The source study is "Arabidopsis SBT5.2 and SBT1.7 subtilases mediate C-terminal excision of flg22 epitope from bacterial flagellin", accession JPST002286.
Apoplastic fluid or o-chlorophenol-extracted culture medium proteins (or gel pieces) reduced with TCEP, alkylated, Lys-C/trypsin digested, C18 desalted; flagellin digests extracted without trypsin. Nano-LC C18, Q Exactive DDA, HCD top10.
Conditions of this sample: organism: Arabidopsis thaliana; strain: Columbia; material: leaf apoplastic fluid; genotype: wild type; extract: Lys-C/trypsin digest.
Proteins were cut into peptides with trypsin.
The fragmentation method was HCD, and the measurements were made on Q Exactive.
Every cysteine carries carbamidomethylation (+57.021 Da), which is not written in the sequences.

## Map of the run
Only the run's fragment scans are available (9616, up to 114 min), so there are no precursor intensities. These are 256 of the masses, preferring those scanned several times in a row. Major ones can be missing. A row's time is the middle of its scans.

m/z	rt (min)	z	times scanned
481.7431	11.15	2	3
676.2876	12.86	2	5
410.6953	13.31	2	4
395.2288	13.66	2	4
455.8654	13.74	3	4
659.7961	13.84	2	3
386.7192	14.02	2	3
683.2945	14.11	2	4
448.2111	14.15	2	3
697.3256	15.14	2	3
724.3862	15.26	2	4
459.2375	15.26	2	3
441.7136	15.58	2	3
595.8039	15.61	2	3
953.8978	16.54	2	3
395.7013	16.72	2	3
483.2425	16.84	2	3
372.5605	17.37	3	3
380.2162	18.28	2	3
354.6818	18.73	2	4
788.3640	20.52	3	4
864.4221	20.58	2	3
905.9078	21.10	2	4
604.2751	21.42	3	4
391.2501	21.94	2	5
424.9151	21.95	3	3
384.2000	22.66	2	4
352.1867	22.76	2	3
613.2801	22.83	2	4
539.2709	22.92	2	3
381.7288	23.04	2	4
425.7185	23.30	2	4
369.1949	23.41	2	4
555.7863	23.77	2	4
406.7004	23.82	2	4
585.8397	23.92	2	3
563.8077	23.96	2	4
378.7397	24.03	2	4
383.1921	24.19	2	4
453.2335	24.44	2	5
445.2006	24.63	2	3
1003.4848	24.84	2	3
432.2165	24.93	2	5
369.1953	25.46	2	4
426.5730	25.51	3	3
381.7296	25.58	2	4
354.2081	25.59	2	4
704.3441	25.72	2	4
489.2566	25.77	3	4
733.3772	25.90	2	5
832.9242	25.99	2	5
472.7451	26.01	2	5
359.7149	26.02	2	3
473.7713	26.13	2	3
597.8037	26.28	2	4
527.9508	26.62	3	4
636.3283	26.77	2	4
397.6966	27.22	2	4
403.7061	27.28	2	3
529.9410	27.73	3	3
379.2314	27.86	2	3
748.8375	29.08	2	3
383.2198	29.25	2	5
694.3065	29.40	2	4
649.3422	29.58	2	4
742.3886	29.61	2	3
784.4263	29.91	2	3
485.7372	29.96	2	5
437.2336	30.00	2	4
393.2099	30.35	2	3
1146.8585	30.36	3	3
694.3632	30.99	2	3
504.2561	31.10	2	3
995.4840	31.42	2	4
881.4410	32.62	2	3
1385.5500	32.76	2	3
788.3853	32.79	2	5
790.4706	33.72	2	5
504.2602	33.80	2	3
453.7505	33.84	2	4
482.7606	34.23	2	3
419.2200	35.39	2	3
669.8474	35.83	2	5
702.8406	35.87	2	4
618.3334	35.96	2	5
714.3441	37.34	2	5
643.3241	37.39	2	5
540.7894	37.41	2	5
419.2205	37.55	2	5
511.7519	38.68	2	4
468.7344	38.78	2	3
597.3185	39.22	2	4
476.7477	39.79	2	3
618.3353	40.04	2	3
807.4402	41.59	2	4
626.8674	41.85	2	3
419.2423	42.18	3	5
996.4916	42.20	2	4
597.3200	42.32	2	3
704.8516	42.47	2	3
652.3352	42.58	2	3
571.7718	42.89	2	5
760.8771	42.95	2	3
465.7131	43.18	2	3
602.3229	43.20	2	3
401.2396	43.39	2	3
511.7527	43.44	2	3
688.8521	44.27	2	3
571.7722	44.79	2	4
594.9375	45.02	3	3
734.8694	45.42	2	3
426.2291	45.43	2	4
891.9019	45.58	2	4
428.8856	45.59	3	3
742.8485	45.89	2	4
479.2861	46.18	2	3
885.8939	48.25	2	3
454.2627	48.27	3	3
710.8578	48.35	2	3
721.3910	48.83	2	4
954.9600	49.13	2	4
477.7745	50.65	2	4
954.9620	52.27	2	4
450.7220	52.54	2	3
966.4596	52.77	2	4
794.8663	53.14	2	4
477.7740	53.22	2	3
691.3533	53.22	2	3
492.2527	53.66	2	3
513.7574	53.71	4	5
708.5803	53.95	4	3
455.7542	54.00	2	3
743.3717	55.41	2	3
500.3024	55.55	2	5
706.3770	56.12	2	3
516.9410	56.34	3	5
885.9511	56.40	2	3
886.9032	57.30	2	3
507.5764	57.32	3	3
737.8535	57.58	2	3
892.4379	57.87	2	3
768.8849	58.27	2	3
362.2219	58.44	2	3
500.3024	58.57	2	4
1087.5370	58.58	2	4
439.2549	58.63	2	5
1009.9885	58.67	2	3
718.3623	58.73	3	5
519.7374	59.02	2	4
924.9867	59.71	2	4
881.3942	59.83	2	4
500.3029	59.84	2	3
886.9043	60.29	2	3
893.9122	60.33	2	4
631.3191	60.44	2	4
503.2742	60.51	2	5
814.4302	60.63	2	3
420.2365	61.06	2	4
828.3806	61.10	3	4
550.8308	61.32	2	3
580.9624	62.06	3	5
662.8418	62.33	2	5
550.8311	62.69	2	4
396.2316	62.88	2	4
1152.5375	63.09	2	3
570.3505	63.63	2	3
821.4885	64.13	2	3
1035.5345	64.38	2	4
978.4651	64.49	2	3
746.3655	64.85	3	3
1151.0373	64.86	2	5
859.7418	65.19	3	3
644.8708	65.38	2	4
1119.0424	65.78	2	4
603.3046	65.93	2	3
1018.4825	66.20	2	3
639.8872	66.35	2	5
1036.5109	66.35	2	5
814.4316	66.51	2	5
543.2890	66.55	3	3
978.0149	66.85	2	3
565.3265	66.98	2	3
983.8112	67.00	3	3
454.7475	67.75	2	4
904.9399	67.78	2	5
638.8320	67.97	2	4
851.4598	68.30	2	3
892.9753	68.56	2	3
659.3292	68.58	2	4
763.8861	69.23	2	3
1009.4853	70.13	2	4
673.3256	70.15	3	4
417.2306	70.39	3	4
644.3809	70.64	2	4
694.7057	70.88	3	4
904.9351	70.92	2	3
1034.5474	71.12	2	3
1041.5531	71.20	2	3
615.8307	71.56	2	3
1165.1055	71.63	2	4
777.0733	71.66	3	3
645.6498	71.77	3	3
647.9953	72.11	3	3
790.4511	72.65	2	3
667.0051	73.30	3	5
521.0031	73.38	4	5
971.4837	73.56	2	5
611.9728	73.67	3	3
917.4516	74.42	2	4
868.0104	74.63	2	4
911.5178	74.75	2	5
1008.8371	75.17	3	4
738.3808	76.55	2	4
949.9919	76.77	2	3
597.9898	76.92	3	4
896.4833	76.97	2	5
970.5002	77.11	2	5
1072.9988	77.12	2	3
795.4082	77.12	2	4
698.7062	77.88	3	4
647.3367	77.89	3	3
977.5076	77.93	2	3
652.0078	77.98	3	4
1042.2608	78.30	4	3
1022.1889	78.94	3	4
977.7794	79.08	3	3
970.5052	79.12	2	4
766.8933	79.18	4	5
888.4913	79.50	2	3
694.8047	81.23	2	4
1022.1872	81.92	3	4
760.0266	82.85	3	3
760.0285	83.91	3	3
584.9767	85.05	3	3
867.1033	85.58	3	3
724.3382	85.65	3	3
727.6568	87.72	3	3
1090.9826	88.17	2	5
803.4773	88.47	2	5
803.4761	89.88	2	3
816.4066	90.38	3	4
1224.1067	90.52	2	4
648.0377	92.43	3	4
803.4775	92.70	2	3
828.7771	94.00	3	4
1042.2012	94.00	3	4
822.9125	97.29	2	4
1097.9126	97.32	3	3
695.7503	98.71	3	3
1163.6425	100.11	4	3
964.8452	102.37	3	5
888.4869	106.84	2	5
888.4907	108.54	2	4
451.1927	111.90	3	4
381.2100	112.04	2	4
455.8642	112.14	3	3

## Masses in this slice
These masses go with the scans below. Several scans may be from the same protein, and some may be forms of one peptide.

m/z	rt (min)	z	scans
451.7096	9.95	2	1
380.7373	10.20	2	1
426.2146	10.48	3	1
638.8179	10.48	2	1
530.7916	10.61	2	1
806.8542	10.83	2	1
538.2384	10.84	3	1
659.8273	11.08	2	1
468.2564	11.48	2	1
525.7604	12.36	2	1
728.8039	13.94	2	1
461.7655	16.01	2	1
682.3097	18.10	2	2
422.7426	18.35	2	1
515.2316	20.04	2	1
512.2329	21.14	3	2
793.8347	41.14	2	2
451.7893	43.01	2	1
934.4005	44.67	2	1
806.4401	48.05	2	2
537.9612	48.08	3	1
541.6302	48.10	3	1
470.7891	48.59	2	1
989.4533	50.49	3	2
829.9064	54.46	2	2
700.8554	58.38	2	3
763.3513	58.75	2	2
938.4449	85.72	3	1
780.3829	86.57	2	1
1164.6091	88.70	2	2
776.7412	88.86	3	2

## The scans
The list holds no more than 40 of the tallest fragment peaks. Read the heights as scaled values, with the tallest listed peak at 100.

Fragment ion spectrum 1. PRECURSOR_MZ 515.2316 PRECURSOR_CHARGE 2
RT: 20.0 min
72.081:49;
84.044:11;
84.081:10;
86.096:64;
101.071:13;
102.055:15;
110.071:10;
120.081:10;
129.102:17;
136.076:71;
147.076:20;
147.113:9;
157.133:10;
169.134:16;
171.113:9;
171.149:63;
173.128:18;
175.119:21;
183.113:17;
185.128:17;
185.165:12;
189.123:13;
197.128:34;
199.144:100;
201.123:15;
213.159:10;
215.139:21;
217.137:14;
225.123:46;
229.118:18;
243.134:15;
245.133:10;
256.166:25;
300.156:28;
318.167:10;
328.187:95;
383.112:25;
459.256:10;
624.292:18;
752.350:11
Plausible peptides:
#1 YNQGFMNR, 0.90
Explained peaks: immonium Q-NH3 84.044; immonium Q 101.071; immonium F 120.081; immonium Y 136.076; y1+ 175.119; y5+ 624.292; y6+ 752.350

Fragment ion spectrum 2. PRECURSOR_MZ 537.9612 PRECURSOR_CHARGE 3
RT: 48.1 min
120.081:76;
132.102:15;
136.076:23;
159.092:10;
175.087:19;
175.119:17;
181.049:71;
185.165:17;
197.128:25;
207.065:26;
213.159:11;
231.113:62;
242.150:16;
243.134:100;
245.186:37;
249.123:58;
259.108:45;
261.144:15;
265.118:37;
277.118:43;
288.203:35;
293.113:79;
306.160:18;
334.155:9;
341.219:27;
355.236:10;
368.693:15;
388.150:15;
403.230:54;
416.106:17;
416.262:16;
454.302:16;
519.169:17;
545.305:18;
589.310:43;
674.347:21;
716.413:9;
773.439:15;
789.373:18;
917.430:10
Plausible peptides:
#1 VLQLIQQDEELQR, 0.90
Explained peaks: y1+ 175.119; a2+ 185.165; b2+ 213.159; b3+ 341.219; y3+ 416.262; b4+ 454.302; y4+ 545.305; y5+ 674.347; y6+ 789.373; y7+ 917.430

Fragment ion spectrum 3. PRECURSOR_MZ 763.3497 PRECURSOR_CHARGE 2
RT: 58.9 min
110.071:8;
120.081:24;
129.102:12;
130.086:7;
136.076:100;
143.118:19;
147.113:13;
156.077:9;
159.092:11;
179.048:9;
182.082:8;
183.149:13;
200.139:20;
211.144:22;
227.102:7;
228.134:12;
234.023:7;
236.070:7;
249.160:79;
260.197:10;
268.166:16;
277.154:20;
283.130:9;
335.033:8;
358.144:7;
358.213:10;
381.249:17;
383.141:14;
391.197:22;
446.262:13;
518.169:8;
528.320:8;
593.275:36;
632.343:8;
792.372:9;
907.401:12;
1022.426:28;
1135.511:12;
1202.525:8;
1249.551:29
Plausible peptides:
#1 YINIDDCWGELK, 0.99
Explained peaks: y1-H2O+ 129.102; y1-NH3+ 130.086; immonium Y 136.076; y1+ 147.113; immonium W 159.092; int. IN-CO 200.139; int. IN 228.134; a2+ 249.160; y2+ 260.197; b2+ 277.154; b3+ 391.197; y4+ 446.262; y5+ 632.343; y6+ 792.372; y7+ 907.401; y8+ 1022.426; y9+ 1135.511; y10+ 1249.551

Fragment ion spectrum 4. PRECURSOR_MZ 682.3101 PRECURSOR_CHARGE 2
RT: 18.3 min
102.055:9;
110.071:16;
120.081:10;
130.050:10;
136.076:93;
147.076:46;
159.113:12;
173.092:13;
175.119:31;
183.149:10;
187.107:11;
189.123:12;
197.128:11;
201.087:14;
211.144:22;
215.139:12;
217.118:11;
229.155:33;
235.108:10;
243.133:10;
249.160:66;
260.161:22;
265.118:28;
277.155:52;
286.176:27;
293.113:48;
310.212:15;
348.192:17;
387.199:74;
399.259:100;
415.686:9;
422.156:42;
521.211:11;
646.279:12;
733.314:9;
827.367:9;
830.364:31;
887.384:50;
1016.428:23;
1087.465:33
Plausible peptides:
#1 LYAEGPSGSDPDR, 0.99
Explained peaks: immonium E 102.055; immonium Y 136.076; int. AE-CO 173.092; y1+ 175.119; int. AE 201.087; int. YA 235.108; a2+ 249.160; b2+ 277.155; b3+ 348.192; y3+ 387.199; y8++ 415.686; y6+ 646.279; y7+ 733.314; y8+ 830.364; y9+ 887.384; y10+ 1016.428; y11+ 1087.465

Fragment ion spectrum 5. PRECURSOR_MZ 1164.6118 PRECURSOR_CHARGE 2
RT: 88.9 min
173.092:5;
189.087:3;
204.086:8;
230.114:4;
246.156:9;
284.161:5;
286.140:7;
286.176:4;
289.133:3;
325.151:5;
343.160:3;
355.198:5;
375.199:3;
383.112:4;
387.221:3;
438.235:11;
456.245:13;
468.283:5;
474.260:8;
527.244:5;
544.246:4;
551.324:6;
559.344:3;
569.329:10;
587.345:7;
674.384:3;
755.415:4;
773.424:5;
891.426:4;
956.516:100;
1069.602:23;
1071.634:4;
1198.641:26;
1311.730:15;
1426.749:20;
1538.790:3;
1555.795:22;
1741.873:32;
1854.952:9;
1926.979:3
Plausible peptides:
#1 TSITALWEDIEIPANSIVEAR, 0.99
Explained peaks: int. TA 173.092; b2+ 189.087; y2+ 246.156; b3-H2O+ 284.161; int. ITA 286.176; y3+ 375.199; b5-H2O+ 456.245; b5+ 474.260; a6+ 559.344; b6-H2O+ 569.329; b6+ 587.345; y6+ 674.384; b7-H2O+ 755.415; b7+ 773.424; y9+ 956.516; y10+ 1069.602; y11+ 1198.641; y12+ 1311.730; y13+ 1426.749; y14-NH3+ 1538.790; y14+ 1555.795; b16+ 1741.873; b17+ 1854.952

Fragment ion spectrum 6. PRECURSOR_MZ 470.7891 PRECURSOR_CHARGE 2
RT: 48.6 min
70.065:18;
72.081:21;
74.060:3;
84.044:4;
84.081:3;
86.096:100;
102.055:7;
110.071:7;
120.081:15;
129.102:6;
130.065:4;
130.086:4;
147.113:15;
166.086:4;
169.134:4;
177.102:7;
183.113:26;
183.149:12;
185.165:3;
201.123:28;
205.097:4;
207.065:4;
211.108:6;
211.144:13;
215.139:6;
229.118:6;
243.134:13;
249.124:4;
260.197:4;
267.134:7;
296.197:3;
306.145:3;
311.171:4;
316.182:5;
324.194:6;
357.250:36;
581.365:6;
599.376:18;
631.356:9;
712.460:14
Plausible peptides:
#1 EVIELPIK, 0.99
Explained peaks: immonium P 70.065; immonium V 72.081; immonium E-H2O 84.044; immonium K-NH3 84.081; immonium L/I 86.096; a1+ 102.055; y1-H2O+ 129.102; y1-NH3+ 130.086; y1+ 147.113; int. LP-CO 183.149; a2+ 201.123; b2-H2O+ 211.108; int. LP 211.144; int. IE-CO 215.139; b2+ 229.118; int. IE 243.134; y2+ 260.197; b3-H2O+ 324.194; y3+ 357.250; y5-H2O+ 581.365; y5+ 599.376; y6+ 712.460

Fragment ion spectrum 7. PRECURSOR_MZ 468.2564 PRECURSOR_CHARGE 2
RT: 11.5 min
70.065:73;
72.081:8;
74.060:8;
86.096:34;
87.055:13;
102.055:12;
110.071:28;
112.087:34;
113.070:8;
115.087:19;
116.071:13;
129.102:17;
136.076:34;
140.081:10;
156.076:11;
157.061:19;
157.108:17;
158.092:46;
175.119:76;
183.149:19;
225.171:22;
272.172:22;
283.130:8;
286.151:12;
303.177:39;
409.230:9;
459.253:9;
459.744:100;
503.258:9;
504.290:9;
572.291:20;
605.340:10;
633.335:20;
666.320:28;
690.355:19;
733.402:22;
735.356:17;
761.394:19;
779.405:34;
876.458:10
Plausible peptides:
#1 RLYAEGAR, 0.99
Explained peaks: immonium L/I 86.096; immonium E 102.055; immonium R-NH3 112.087; immonium Y 136.076; y1-H2O+ 157.108; y1-NH3+ 158.092; y1+ 175.119; y3-NH3+ 286.151; y3+ 303.177; precursor-H2O++ 459.253; precursor-NH3++ 459.744; y5+ 503.258; b4+ 504.290; a5+ 605.340; b5+ 633.335; y6+ 666.320; b6+ 690.355; a7+ 733.402; b7+ 761.394; y7+ 779.405

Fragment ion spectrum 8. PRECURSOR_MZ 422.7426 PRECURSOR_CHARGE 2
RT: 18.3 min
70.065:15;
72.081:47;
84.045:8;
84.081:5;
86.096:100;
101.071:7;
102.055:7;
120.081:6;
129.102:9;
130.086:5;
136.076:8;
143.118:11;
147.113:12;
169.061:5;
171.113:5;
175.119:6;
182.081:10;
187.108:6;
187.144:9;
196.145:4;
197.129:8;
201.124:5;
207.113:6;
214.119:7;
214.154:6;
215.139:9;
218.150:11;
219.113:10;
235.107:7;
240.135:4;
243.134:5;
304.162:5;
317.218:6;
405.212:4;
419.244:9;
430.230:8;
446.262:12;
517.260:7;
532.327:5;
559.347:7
Plausible peptides:
#1 EGVIEVAK, 0.90
Explained peaks: immonium V 72.081; immonium E-H2O 84.045; immonium K-NH3 84.081; immonium L/I 86.096; a1+ 102.055; y1-H2O+ 129.102; y1-NH3+ 130.086; int. VA-CO 143.118; y1+ 147.113; b2-H2O+ 169.061; int. VA 171.113; y2-NH3+ 201.124; int. IE-CO 215.139; y2+ 218.150; int. IE 243.134; y3+ 317.218; y4+ 446.262; y5+ 559.347

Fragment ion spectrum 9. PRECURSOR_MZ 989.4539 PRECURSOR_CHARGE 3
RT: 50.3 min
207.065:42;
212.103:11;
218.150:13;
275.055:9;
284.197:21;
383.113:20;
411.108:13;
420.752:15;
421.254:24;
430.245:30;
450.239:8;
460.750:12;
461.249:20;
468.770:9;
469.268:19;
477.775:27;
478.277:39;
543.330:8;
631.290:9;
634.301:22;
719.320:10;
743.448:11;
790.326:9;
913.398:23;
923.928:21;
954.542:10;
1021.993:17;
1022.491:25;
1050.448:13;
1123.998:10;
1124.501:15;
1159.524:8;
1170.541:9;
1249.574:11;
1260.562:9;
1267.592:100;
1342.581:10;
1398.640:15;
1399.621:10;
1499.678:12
Plausible peptides:
#1 LGIYSDAGTLTCSQTMPGSLGHEEQDAK, 0.90
Explained peaks: y2+ 218.150; b3+ 284.197; y12++ 634.301; y6+ 719.320; y8+ 913.398; y21++ 1123.998; y21++ isotope 1124.501; y22++ 1159.524; y11+ 1170.541; y12-H2O+ 1249.574; y24++ 1260.562; y12+ 1267.592; y13+ 1398.640; y14+ 1499.678

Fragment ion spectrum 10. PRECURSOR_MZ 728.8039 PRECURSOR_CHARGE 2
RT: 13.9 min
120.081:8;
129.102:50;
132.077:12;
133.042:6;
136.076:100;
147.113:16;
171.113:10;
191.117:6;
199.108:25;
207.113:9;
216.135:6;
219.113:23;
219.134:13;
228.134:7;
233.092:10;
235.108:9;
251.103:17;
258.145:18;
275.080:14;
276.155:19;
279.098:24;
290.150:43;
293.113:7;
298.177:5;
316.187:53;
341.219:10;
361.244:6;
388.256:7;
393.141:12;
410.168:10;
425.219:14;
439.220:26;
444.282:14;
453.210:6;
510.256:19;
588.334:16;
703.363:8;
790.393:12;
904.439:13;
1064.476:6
Plausible peptides:
#1 YDNCNSDGSKPTV, 0.99
Explained peaks: immonium C(cam) 133.042; immonium Y 136.076; int. PT-CO 171.113; int. PT 199.108; int. SK 216.135; y2+ 219.134; a2+ 251.103; int. NC 275.080; b2+ 279.098; y3-H2O+ 298.177; y3+ 316.187; b3+ 393.141; y4+ 444.282; y6+ 588.334; y7+ 703.363; y8+ 790.393; y9+ 904.439; y10+ 1064.476

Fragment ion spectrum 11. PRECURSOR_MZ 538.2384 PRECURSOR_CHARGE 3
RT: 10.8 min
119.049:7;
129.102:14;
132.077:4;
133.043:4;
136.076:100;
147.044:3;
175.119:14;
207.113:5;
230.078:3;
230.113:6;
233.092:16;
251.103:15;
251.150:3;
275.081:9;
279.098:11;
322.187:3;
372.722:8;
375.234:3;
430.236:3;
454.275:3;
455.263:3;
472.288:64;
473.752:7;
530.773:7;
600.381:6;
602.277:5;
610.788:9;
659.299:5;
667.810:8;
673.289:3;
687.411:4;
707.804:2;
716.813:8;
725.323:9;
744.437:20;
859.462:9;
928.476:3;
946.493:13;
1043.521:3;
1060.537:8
Against scan 10, this peptide measures about 156.10 Da heavier. The peaks in common include scan 10's b2+. Moved by the same mass: that scan's y2+ to 375.234 (y3+ here), y3+ to 472.288 (y4+ here), y4+ to 600.381 (y5+ here), y6+ to 744.437 (y7+ here), y7+ to 859.462 (y8+ here).
Plausible peptides:
#1 YDNCNSDGSKPTVR, 0.99
Explained peaks: immonium C(cam) 133.043; immonium Y 136.076; y1+ 175.119; int. DN 230.078; a2+ 251.103; int. NC 275.081; b2+ 279.098; y7++ 372.722; y3+ 375.234; y8++ 430.236; y4-H2O+ 454.275; y4-NH3+ 455.263; y4+ 472.288; y9++ 473.752; y10++ 530.773; y5+ 600.381; y11-NH3++ 602.277; y11++ 610.788; y12-NH3++ 659.299; y12++ 667.810; y6+ 687.411; y13-NH3++ 716.813; y13++ 725.323; y7+ 744.437; y8+ 859.462; y9-H2O+ 928.476; y9+ 946.493; y10-NH3+ 1043.521; y10+ 1060.537

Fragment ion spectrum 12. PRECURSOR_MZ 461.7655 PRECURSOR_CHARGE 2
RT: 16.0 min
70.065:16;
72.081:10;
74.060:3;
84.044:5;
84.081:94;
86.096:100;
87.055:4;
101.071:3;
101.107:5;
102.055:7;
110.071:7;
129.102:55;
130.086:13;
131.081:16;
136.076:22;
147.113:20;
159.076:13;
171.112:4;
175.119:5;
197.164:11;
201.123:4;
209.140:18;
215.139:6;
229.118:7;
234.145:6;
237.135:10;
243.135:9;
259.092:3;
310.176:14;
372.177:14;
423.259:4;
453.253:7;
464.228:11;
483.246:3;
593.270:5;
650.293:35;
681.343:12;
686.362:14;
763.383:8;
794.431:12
Plausible peptides:
#1 KIEELYK, 0.98
Explained peaks: immonium E-H2O 84.044; immonium K-NH3 84.081; immonium L/I 86.096; a1+ 101.107; immonium E 102.055; y1-H2O+ 129.102; y1-NH3+ 130.086; immonium Y 136.076; y1+ 147.113; y2+ 310.176; int. IEE 372.177; y3+ 423.259; precursor-NH3++ 453.253; b4-NH3+ 483.246; y5+ 681.343; y6+ 794.431

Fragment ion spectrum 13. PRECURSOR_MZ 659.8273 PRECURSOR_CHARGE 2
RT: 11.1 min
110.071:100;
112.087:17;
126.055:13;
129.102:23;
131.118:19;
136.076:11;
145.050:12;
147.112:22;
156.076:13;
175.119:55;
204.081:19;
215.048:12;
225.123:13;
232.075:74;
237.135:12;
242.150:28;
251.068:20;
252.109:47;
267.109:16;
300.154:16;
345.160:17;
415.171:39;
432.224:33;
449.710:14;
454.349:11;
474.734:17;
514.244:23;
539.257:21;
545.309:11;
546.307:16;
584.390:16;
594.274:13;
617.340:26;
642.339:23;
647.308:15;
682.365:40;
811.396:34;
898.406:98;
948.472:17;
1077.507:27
Plausible peptides:
#1 LQEHEHIAGER, 0.99
Explained peaks: immonium H 110.071; immonium R-NH3 112.087; y1+ 175.119; b2-NH3+ 225.123; b2+ 242.150; y4+ 432.224; y8++ 474.734; y9++ 539.257; y5+ 545.309; y10-H2O++ 594.274; y6+ 682.365; y7+ 811.396; y8+ 948.472; y9+ 1077.507

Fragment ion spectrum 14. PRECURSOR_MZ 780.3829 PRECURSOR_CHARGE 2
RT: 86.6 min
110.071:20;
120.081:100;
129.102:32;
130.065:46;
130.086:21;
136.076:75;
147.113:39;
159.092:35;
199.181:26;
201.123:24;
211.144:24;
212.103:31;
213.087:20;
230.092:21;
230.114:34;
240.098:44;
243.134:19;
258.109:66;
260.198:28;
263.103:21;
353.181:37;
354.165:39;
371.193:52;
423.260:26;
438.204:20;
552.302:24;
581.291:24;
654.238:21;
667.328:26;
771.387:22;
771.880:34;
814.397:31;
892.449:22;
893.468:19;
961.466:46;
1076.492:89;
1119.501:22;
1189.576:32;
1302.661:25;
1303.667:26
Plausible peptides:
#1 QELIDFFDEYIK, 0.99
Explained peaks: immonium F 120.081; y1-H2O+ 129.102; y1-NH3+ 130.086; immonium Y 136.076; y1+ 147.113; a2+ 230.114; b2-H2O+ 240.098; int. EL 243.134; b2+ 258.109; y2+ 260.198; int. DF 263.103; b3-H2O+ 353.181; b3-NH3+ 354.165; b3+ 371.193; y3+ 423.260; y4+ 552.302; b5-H2O+ 581.291; y5+ 667.328; precursor-H2O++ 771.387; y6+ 814.397; y7+ 961.466; y8+ 1076.492; b9-H2O+ 1119.501; y9+ 1189.576; y10+ 1302.661; y10+ isotope 1303.667

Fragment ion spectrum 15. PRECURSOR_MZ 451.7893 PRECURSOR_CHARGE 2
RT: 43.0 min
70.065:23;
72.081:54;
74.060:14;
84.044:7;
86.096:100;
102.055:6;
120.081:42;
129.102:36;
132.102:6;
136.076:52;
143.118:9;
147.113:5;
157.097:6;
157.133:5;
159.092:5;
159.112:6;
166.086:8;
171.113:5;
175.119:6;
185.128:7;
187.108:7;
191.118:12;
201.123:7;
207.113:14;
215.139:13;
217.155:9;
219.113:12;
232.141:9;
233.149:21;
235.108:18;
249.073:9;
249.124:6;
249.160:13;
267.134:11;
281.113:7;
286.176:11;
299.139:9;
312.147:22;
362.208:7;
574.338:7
Plausible peptides:
#1 LYVLKPVA, 0.60
Explained peaks: immonium P 70.065; immonium V 72.081; immonium L/I 86.096; immonium Y 136.076; y2-H2O+ 171.113; a2+ 249.160; y3+ 286.176

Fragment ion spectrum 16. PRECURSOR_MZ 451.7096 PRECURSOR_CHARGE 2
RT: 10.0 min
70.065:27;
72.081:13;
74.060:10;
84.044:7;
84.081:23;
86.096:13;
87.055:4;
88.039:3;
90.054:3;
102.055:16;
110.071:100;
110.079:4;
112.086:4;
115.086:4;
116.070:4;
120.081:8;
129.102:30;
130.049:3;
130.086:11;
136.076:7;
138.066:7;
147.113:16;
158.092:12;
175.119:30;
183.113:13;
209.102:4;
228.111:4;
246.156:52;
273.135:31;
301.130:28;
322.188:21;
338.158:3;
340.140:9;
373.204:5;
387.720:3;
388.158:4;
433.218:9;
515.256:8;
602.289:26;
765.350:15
Plausible peptides:
#1 HYSPGDAR, 0.99
Explained peaks: immonium P 70.065; immonium D 88.039; immonium H 110.071; immonium R-NH3 112.086; immonium Y 136.076; y1-NH3+ 158.092; y1+ 175.119; y2+ 246.156; a2+ 273.135; b2+ 301.130; b3+ 388.158; y5+ 515.256; y6+ 602.289; y7+ 765.350

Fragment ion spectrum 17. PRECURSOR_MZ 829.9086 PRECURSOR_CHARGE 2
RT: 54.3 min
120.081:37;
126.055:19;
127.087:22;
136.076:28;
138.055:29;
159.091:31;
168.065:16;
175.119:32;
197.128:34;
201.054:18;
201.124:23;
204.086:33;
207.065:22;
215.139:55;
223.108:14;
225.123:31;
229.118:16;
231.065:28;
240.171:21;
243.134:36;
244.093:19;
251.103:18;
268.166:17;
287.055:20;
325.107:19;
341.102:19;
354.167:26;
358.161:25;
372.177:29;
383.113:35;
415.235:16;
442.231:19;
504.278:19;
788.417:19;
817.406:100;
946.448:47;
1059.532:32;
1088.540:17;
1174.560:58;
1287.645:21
Plausible peptides:
#1 EIEIDIEPTDTIDR, 0.99
Explained peaks: y1+ 175.119; int. ID-CO 201.124; a2+ 215.139; b2-H2O+ 225.123; int. ID 229.118; b2+ 243.134; b3-H2O+ 354.167; int. EID 358.161; b3+ 372.177; y4+ 504.278; y7+ 817.406; y8+ 946.448; y9+ 1059.532; y10+ 1174.560; y11+ 1287.645

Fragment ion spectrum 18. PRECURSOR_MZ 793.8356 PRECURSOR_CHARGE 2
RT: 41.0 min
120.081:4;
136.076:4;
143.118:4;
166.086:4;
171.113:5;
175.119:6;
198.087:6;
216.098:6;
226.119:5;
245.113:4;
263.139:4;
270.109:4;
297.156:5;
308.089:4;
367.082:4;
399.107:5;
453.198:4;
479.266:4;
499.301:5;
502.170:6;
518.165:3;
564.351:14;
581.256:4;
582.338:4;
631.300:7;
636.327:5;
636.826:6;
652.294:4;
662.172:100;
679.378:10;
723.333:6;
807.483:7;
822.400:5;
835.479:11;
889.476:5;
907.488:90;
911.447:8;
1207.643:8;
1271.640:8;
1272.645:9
Plausible peptides: unassigned

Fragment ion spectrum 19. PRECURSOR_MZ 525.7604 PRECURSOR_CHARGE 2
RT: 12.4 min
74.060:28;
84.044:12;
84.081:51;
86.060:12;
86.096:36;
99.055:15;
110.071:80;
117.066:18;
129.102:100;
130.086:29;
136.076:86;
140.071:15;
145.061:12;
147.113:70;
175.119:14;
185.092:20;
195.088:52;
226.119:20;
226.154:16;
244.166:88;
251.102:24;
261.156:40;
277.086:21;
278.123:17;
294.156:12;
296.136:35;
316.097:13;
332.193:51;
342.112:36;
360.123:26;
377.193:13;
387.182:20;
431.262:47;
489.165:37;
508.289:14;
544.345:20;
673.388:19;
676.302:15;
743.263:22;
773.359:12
Plausible peptides:
#1 ETM(+15.99)EIVANK, 0.99
Explained peaks: immonium T 74.060; immonium E-H2O 84.044; immonium K-NH3 84.081; immonium L/I 86.096; y1-H2O+ 129.102; y1-NH3+ 130.086; y1+ 147.113; y2+ 261.156; y3+ 332.193; b3-H2O+ 360.123; y4+ 431.262; b4-H2O+ 489.165; y5+ 544.345; y6+ 673.388

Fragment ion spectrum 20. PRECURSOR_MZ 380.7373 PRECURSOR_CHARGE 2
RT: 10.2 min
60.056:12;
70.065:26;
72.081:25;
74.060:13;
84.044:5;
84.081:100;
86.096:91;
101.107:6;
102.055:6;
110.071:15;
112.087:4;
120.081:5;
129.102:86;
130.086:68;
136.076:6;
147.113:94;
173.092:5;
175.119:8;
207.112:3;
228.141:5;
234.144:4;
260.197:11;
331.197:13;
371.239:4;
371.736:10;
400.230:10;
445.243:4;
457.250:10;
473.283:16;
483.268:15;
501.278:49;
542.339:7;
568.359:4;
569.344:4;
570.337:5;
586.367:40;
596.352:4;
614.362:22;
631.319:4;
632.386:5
Plausible peptides:
#1 RSVGTLK, 0.40
Explained peaks: immonium V 72.081; immonium T 74.060; immonium K-NH3 84.081; immonium L/I 86.096; immonium K 101.107; immonium R-NH3 112.087; y1-H2O+ 129.102; y1-NH3+ 130.086; y1+ 147.113; y2+ 260.197; precursor-H2O++ 371.736; b4+ 400.230; a5+ 473.283; b5-H2O+ 483.268; b5+ 501.278; a6+ 586.367; b6-H2O+ 596.352; b6+ 614.362

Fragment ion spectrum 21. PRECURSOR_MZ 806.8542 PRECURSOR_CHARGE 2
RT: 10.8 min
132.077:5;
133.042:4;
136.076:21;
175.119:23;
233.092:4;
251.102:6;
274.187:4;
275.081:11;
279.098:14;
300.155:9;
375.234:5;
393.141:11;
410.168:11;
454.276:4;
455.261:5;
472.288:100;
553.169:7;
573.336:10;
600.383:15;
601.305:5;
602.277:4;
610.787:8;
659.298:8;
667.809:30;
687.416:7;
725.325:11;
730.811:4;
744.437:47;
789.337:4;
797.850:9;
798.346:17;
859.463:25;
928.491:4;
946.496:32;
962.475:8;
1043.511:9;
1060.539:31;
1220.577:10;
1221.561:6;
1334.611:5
The same neutral mass as scan 11, in a different charge state and at about the same time. Shared peaks include that scan's y6+, y7+, y8+, y9+, y10+, y11++, y12++ and y13++.
Plausible peptides:
#1 YDNCNSDGSKPTVR, 0.99
Explained peaks: immonium C(cam) 133.042; immonium Y 136.076; y1+ 175.119; a2+ 251.102; y2+ 274.187; int. NC 275.081; b2+ 279.098; y3+ 375.234; b3+ 393.141; y4-H2O+ 454.276; y4-NH3+ 455.261; y4+ 472.288; b4+ 553.169; y5+ 600.383; y11-NH3++ 602.277; y11++ 610.787; y12-NH3++ 659.298; y12++ 667.809; y6+ 687.416; y13++ 725.325; y7+ 744.437; precursor-H2O++ 797.850; precursor-NH3++ 798.346; y8+ 859.463; y9-H2O+ 928.491; y9+ 946.496; y10-NH3+ 1043.511; y10+ 1060.539; y11+ 1220.577; y12+ 1334.611

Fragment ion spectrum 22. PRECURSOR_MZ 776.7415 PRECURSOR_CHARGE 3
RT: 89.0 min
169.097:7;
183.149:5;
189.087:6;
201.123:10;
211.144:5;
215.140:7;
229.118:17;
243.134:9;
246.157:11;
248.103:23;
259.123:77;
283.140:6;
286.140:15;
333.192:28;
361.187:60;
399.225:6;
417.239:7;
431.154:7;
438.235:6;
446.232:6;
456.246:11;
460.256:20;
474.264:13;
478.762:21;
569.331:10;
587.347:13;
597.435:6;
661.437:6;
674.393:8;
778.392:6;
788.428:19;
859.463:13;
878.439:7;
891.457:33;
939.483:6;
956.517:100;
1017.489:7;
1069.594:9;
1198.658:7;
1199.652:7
The same neutral mass as scan 5, in a different charge state and at about the same time. Recurring here: scan 5's b2+, b6+, y2+, y6+, y9+, y10+ and y11+.
Plausible peptides:
#1 TSITALWEDIEIPANSIVEAR, 0.99
Explained peaks: int. PA 169.097; int. IP-CO 183.149; b2+ 189.087; int. SI 201.123; int. IP 211.144; int. IT 215.140; int. DI 229.118; int. IE 243.134; y2+ 246.157; int. PAN 283.140; int. WED 431.154; b5-H2O+ 456.246; y9++ 478.762; b6-H2O+ 569.331; b6+ 587.347; y6+ 674.393; y14++ 778.392; y7+ 788.428; y8+ 859.463; y9-NH3+ 939.483; y9+ 956.517; b9+ 1017.489; y10+ 1069.594; y11+ 1198.658; y11+ isotope 1199.652

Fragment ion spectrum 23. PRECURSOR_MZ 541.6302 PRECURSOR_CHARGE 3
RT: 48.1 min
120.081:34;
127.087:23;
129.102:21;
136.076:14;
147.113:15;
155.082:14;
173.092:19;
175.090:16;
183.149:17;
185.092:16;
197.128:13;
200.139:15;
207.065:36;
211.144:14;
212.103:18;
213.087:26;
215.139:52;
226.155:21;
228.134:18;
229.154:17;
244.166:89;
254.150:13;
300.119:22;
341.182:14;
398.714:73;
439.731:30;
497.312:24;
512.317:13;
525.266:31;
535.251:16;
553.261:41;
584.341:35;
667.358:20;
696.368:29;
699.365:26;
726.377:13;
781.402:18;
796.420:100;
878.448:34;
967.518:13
Plausible peptides:
#1 AGSGVATLGLPDSPGVPK, 0.90
Explained peaks: y1-H2O+ 129.102; y1+ 147.113; y2-H2O+ 226.155; int. GVA 228.134; y2+ 244.166; int. PGV 254.150; int. PDS 300.119; y7-H2O++ 341.182; y8++ 398.714; y5+ 497.312; int. PDSPGV 553.261; y6+ 584.341; b9-H2O+ 696.368; y7+ 699.365; y8+ 796.420

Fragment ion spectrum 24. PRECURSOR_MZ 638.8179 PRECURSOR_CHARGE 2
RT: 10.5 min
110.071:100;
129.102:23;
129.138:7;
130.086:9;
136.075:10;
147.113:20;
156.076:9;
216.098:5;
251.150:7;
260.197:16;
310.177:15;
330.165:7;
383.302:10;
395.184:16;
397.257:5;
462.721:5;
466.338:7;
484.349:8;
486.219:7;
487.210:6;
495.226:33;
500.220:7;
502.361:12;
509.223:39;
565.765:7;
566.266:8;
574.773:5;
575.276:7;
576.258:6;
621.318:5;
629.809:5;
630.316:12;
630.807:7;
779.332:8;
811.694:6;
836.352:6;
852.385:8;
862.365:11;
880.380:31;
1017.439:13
Plausible peptides:
#1 RYESENTHLK, 0.90
Explained peaks: immonium H 110.071; y1-H2O+ 129.102; y1-NH3+ 130.086; immonium Y 136.075; y1+ 147.113; int. NT 216.098; int. HL 251.150; y2+ 260.197; y3+ 397.257; b8-H2O++ 500.220; b8++ 509.223; b9++ 565.765; b9++ isotope 566.266; precursor-H2O++ 629.809; b6+ 779.332; a7+ 852.385; b7-H2O+ 862.365; b7+ 880.380; b8+ 1017.439

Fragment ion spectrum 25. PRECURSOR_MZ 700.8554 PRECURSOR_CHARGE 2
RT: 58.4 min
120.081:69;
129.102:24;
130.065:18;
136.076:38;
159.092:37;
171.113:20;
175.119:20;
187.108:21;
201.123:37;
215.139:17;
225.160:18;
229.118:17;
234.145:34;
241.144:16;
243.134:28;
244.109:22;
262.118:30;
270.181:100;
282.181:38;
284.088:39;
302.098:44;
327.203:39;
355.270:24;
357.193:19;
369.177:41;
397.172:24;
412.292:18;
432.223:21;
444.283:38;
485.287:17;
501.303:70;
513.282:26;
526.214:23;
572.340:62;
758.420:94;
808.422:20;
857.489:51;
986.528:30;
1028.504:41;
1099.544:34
Plausible peptides:
#1 EGDLEVWAGPLSK, 0.99
Explained peaks: y1-H2O+ 129.102; immonium W 159.092; y2+ 234.145; b3-H2O+ 284.088; b3+ 302.098; int. VWA 357.193; b4-H2O+ 397.172; y4+ 444.283; y5+ 501.303; b5-H2O+ 526.214; y6+ 572.340; y7+ 758.420; y8+ 857.489; y9+ 986.528

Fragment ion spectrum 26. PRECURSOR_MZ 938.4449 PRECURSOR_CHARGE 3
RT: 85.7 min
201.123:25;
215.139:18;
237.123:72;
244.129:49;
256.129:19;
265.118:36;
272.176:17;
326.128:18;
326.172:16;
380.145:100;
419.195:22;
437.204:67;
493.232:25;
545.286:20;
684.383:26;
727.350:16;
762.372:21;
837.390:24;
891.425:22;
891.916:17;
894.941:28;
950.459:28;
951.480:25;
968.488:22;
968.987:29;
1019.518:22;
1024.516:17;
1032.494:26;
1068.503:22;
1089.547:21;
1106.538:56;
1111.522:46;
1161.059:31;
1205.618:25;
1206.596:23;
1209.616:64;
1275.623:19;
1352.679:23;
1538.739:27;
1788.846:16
Plausible peptides:
#1 TYDIVSAFQSYGEFVSGSISDEQRK, 0.99
Explained peaks: int. SI 201.123; a2+ 237.123; int. VSG 244.129; b2+ 265.118; b3+ 380.145; b4+ 493.232; y6+ 762.372; y16++ 894.941; y9+ 1019.518; y18++ 1032.494; y10+ 1106.538; y20++ 1111.522; y21++ 1161.059; y11+ 1205.618; y12+ 1352.679; y14+ 1538.739; y16+ 1788.846

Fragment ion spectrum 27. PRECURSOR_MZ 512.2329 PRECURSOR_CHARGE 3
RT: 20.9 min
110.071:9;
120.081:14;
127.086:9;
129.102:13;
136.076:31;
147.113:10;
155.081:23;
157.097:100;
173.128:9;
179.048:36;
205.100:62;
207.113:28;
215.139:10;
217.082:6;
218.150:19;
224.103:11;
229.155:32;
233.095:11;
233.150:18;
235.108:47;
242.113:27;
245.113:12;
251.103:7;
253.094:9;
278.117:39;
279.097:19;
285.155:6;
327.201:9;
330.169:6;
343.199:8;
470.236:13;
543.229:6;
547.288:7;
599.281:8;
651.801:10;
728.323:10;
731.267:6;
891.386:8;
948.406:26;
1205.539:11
Plausible peptides:
#1 TMPGSLGYEEHDAK, 0.99
Explained peaks: immonium H 110.071; y1-H2O+ 129.102; immonium Y 136.076; y1+ 147.113; a2+ 205.100; y2+ 218.150; int. PGS-H2O 224.103; b2+ 233.095; int. PGS 242.113; y4+ 470.236; y5+ 599.281; y12++ 651.801; y6+ 728.323; y7+ 891.386; y8+ 948.406; y11+ 1205.539

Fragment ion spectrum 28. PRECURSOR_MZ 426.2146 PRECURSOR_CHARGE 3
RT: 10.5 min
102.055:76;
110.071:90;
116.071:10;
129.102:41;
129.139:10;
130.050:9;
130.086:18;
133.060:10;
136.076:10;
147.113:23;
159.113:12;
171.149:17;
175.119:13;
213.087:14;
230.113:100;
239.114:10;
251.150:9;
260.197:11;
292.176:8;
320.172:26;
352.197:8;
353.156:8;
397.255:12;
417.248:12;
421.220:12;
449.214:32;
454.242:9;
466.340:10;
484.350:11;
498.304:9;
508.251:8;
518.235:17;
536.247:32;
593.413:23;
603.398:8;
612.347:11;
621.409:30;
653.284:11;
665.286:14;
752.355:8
The same neutral mass as scan 24, at another charge and at about the same time. The peaks in common include that scan's y1+, y2+ and y3+.
Plausible peptides:
#1 RYESENTHLK, 0.99
Explained peaks: immonium E 102.055; immonium H 110.071; y1-H2O+ 129.102; y1-NH3+ 130.086; immonium Y 136.076; y1+ 147.113; int. TH 239.114; int. HL 251.150; y2+ 260.197; a2+ 292.176; b2+ 320.172; int. THL 352.197; int. NTH 353.156; y3+ 397.255; a3+ 421.220; b3+ 449.214; y4+ 498.304; a4+ 508.251; b4-H2O+ 518.235; b4+ 536.247; y5+ 612.347; b5+ 665.286

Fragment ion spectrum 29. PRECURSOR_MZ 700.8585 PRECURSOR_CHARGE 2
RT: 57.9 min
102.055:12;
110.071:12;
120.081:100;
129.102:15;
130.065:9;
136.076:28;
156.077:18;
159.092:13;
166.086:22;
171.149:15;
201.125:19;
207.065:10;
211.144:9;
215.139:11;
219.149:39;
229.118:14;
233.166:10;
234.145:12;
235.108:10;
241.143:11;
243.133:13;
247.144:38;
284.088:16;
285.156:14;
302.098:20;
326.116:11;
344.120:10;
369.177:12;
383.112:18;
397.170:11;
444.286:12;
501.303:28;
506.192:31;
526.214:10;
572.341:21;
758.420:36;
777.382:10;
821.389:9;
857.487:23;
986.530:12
Same precursor as scan 25 and at about the same time. Recurring here: scan 25's b3+, y2+, y4+, y5+, y6+, y7+, y8+ and y9+.
Plausible peptides:
#1 EGDLEVWAGPLSK, 0.99
Explained peaks: a1+ 102.055; y1-H2O+ 129.102; immonium W 159.092; y2+ 234.145; b3-H2O+ 284.088; b3+ 302.098; b4-H2O+ 397.170; y4+ 444.286; y5+ 501.303; b5-H2O+ 526.214; y6+ 572.341; y7+ 758.420; y8+ 857.487; y9+ 986.530

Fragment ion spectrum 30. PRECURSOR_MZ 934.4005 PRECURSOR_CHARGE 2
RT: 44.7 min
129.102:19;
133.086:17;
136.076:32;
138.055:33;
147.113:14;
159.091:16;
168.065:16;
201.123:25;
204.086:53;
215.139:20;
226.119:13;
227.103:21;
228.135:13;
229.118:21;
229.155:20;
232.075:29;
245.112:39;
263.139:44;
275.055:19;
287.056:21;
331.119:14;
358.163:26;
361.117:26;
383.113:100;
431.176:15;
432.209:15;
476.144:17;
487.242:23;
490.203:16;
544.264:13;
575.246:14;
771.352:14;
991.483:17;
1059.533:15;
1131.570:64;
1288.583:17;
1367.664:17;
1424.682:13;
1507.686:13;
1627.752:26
Plausible peptides:
#1 CAEDCTPECLDASLVK, 0.90
Explained peaks: y1-H2O+ 129.102; y1+ 147.113; y2-NH3+ 229.155; b2+ 232.075; b3+ 361.117; b4+ 476.144; y10+ 1131.570; y13+ 1507.686

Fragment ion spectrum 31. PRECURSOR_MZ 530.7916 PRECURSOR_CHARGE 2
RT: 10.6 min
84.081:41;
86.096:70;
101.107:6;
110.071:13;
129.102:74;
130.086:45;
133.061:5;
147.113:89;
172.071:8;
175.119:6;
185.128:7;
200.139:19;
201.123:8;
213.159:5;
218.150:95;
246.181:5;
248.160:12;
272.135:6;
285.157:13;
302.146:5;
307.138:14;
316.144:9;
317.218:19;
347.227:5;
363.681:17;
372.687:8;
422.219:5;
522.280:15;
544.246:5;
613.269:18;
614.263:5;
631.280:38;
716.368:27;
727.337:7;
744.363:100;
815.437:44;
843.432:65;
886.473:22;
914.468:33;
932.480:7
Plausible peptides:
#1 RDSQGSLVAK, 0.99
Explained peaks: immonium K-NH3 84.081; immonium L/I 86.096; immonium K 101.107; y1-H2O+ 129.102; y1-NH3+ 130.086; y1+ 147.113; y2-H2O+ 200.139; y2-NH3+ 201.123; int. LV 213.159; y2+ 218.150; b2+ 272.135; b6-H2O++ 307.138; b6++ 316.144; y3+ 317.218; b7-H2O++ 363.681; b7++ 372.687; b8++ 422.219; precursor-NH3++ 522.280; b5+ 544.246; b6-H2O+ 613.269; b6+ 631.280; a7+ 716.368; b7-NH3+ 727.337; b7+ 744.363; a8+ 815.437; b8+ 843.432; a9+ 886.473; b9+ 914.468

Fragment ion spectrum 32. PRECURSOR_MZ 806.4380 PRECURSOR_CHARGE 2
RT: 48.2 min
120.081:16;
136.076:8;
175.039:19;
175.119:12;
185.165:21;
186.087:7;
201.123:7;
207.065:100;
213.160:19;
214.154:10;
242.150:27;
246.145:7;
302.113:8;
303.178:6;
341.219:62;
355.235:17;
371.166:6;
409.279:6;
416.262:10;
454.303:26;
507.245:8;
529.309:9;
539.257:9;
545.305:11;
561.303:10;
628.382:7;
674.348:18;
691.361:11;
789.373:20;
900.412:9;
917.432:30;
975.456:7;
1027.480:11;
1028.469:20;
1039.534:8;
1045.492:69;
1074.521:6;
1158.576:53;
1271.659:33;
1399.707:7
Same neutral mass as scan 2, at another charge and at about the same time. The peaks in common include that scan's b3+, b4+, y1+, y3+, y4+, y5+, y6+ and y7+.
Plausible peptides:
#1 VLQLIQQDEELQR, 0.99
Explained peaks: y1+ 175.119; a2+ 185.165; b2+ 213.160; int. LQ-CO 214.154; int. LQ 242.150; y2+ 303.178; b3+ 341.219; int. LQL 355.235; y3+ 416.262; b4+ 454.303; y4+ 545.305; y5+ 674.348; y11-H2O++ 691.361; y6+ 789.373; y7-NH3+ 900.412; y7+ 917.432; y8-H2O+ 1027.480; y8-NH3+ 1028.469; y8+ 1045.492; y9+ 1158.576; y10+ 1271.659; y11+ 1399.707

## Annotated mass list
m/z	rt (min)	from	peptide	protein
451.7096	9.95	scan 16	HYSPGDAR	SBT4.11
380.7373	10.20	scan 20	RSVGTLK (only a guess)	PGK3, if the peptide is right
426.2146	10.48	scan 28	RYESENTHLK	WIT1/2 N-terminal helical bundle domain-containing protein (A0A178VW20)
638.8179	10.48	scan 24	RYESENTHLK	WIT1/2 N-terminal helical bundle domain-containing protein (A0A178VW20)
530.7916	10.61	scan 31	RDSQGSLVAK	AGAL2
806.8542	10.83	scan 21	YDNCNSDGSKPTVR	AGAL1
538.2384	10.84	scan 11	YDNCNSDGSKPTVR	AGAL1
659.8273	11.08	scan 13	LQEHEHIAGER	WIT1/2 N-terminal helical bundle domain-containing protein (A0A178VW20)
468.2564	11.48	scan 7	RLYAEGAR	At3g05180
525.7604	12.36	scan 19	ETM(+15.99)EIVANK	AGAL1
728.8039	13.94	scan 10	YDNCNSDGSKPTV	AGAL1
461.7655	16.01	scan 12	KIEELYK	RRF
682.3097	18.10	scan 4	LYAEGPSGSDPDR	GLYK
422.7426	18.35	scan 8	EGVIEVAK	-
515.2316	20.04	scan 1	YNQGFMNR	At4g31140
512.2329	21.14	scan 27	TMPGSLGYEEHDAK	AGAL1
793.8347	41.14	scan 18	no label	-
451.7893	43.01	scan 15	LYVLKPVA (uncertain)	AGAL1, if the peptide is right
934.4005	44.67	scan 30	CAEDCTPECLDASLVK	SBT4.11
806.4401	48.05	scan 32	VLQLIQQDEELQR	At3g05180
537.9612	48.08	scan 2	VLQLIQQDEELQR	At3g05180
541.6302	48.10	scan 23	AGSGVATLGLPDSPGVPK	glutamate-1-semialdehyde 2,1-aminomutase (A0A7G2ESI9) (or a close relative)
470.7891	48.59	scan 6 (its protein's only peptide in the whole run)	EVIELPIK	RPT6A (or a close relative) (rests on one peptide)
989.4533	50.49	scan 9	LGIYSDAGTLTCSQTMPGSLGHEEQDAK	AGAL2
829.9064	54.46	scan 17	EIEIDIEPTDTIDR	RUB2 (or a close relative)
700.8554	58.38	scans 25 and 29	EGDLEVWAGPLSK	AGAL2
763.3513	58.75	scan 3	YINIDDCWGELK	AGAL2
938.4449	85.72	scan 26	TYDIVSAFQSYGEFVSGSISDEQRK	DHAD
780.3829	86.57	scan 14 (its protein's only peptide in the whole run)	QELIDFFDEYIK	PXM16 (rests on one peptide)
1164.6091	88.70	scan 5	TSITALWEDIEIPANSIVEAR	AGAL1
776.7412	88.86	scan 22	TSITALWEDIEIPANSIVEAR	AGAL1

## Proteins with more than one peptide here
- Scans 2, 7 and 32: 2 peptides of GDSL esterase/lipase At3g05180 (At3g05180, Q9MAA1, Arabidopsis thaliana). These scans cover residues 146-158 and 209-216 of its 379 residues.
- Scans 3, 9, 25, 29 and 31: 4 peptides of Alpha-galactosidase 2 (AGAL2, Q8RX86, Arabidopsis thaliana). These scans cover residues 78-99, 121-148 and 315-327 of its 396 residues.
- Scans 5, 10, 11, 19, 21, 22 and 27: 5 peptides of Alpha-galactosidase 1 (AGAL1, Q9FT97, Arabidopsis thaliana). These scans cover residues 149-162, 174-187, 301-309 and 356-376 of its 410 residues. Scan 15 may belong here too.
- Scans 13, 24 and 28: 2 peptides of WIT1/2 N-terminal helical bundle domain-containing protein (AXX17_At2g28560, A0A178VW20, Arabidopsis thaliana). These scans cover residues 111-120 and 1169-1179 of its 1333 residues.
- Scans 16 and 30: 2 peptides of Subtilisin-like protease SBT4.11 (SBT4.11, Q9FIG1, Arabidopsis thaliana). These scans cover residues 188-195 and 373-388 of its 736 residues.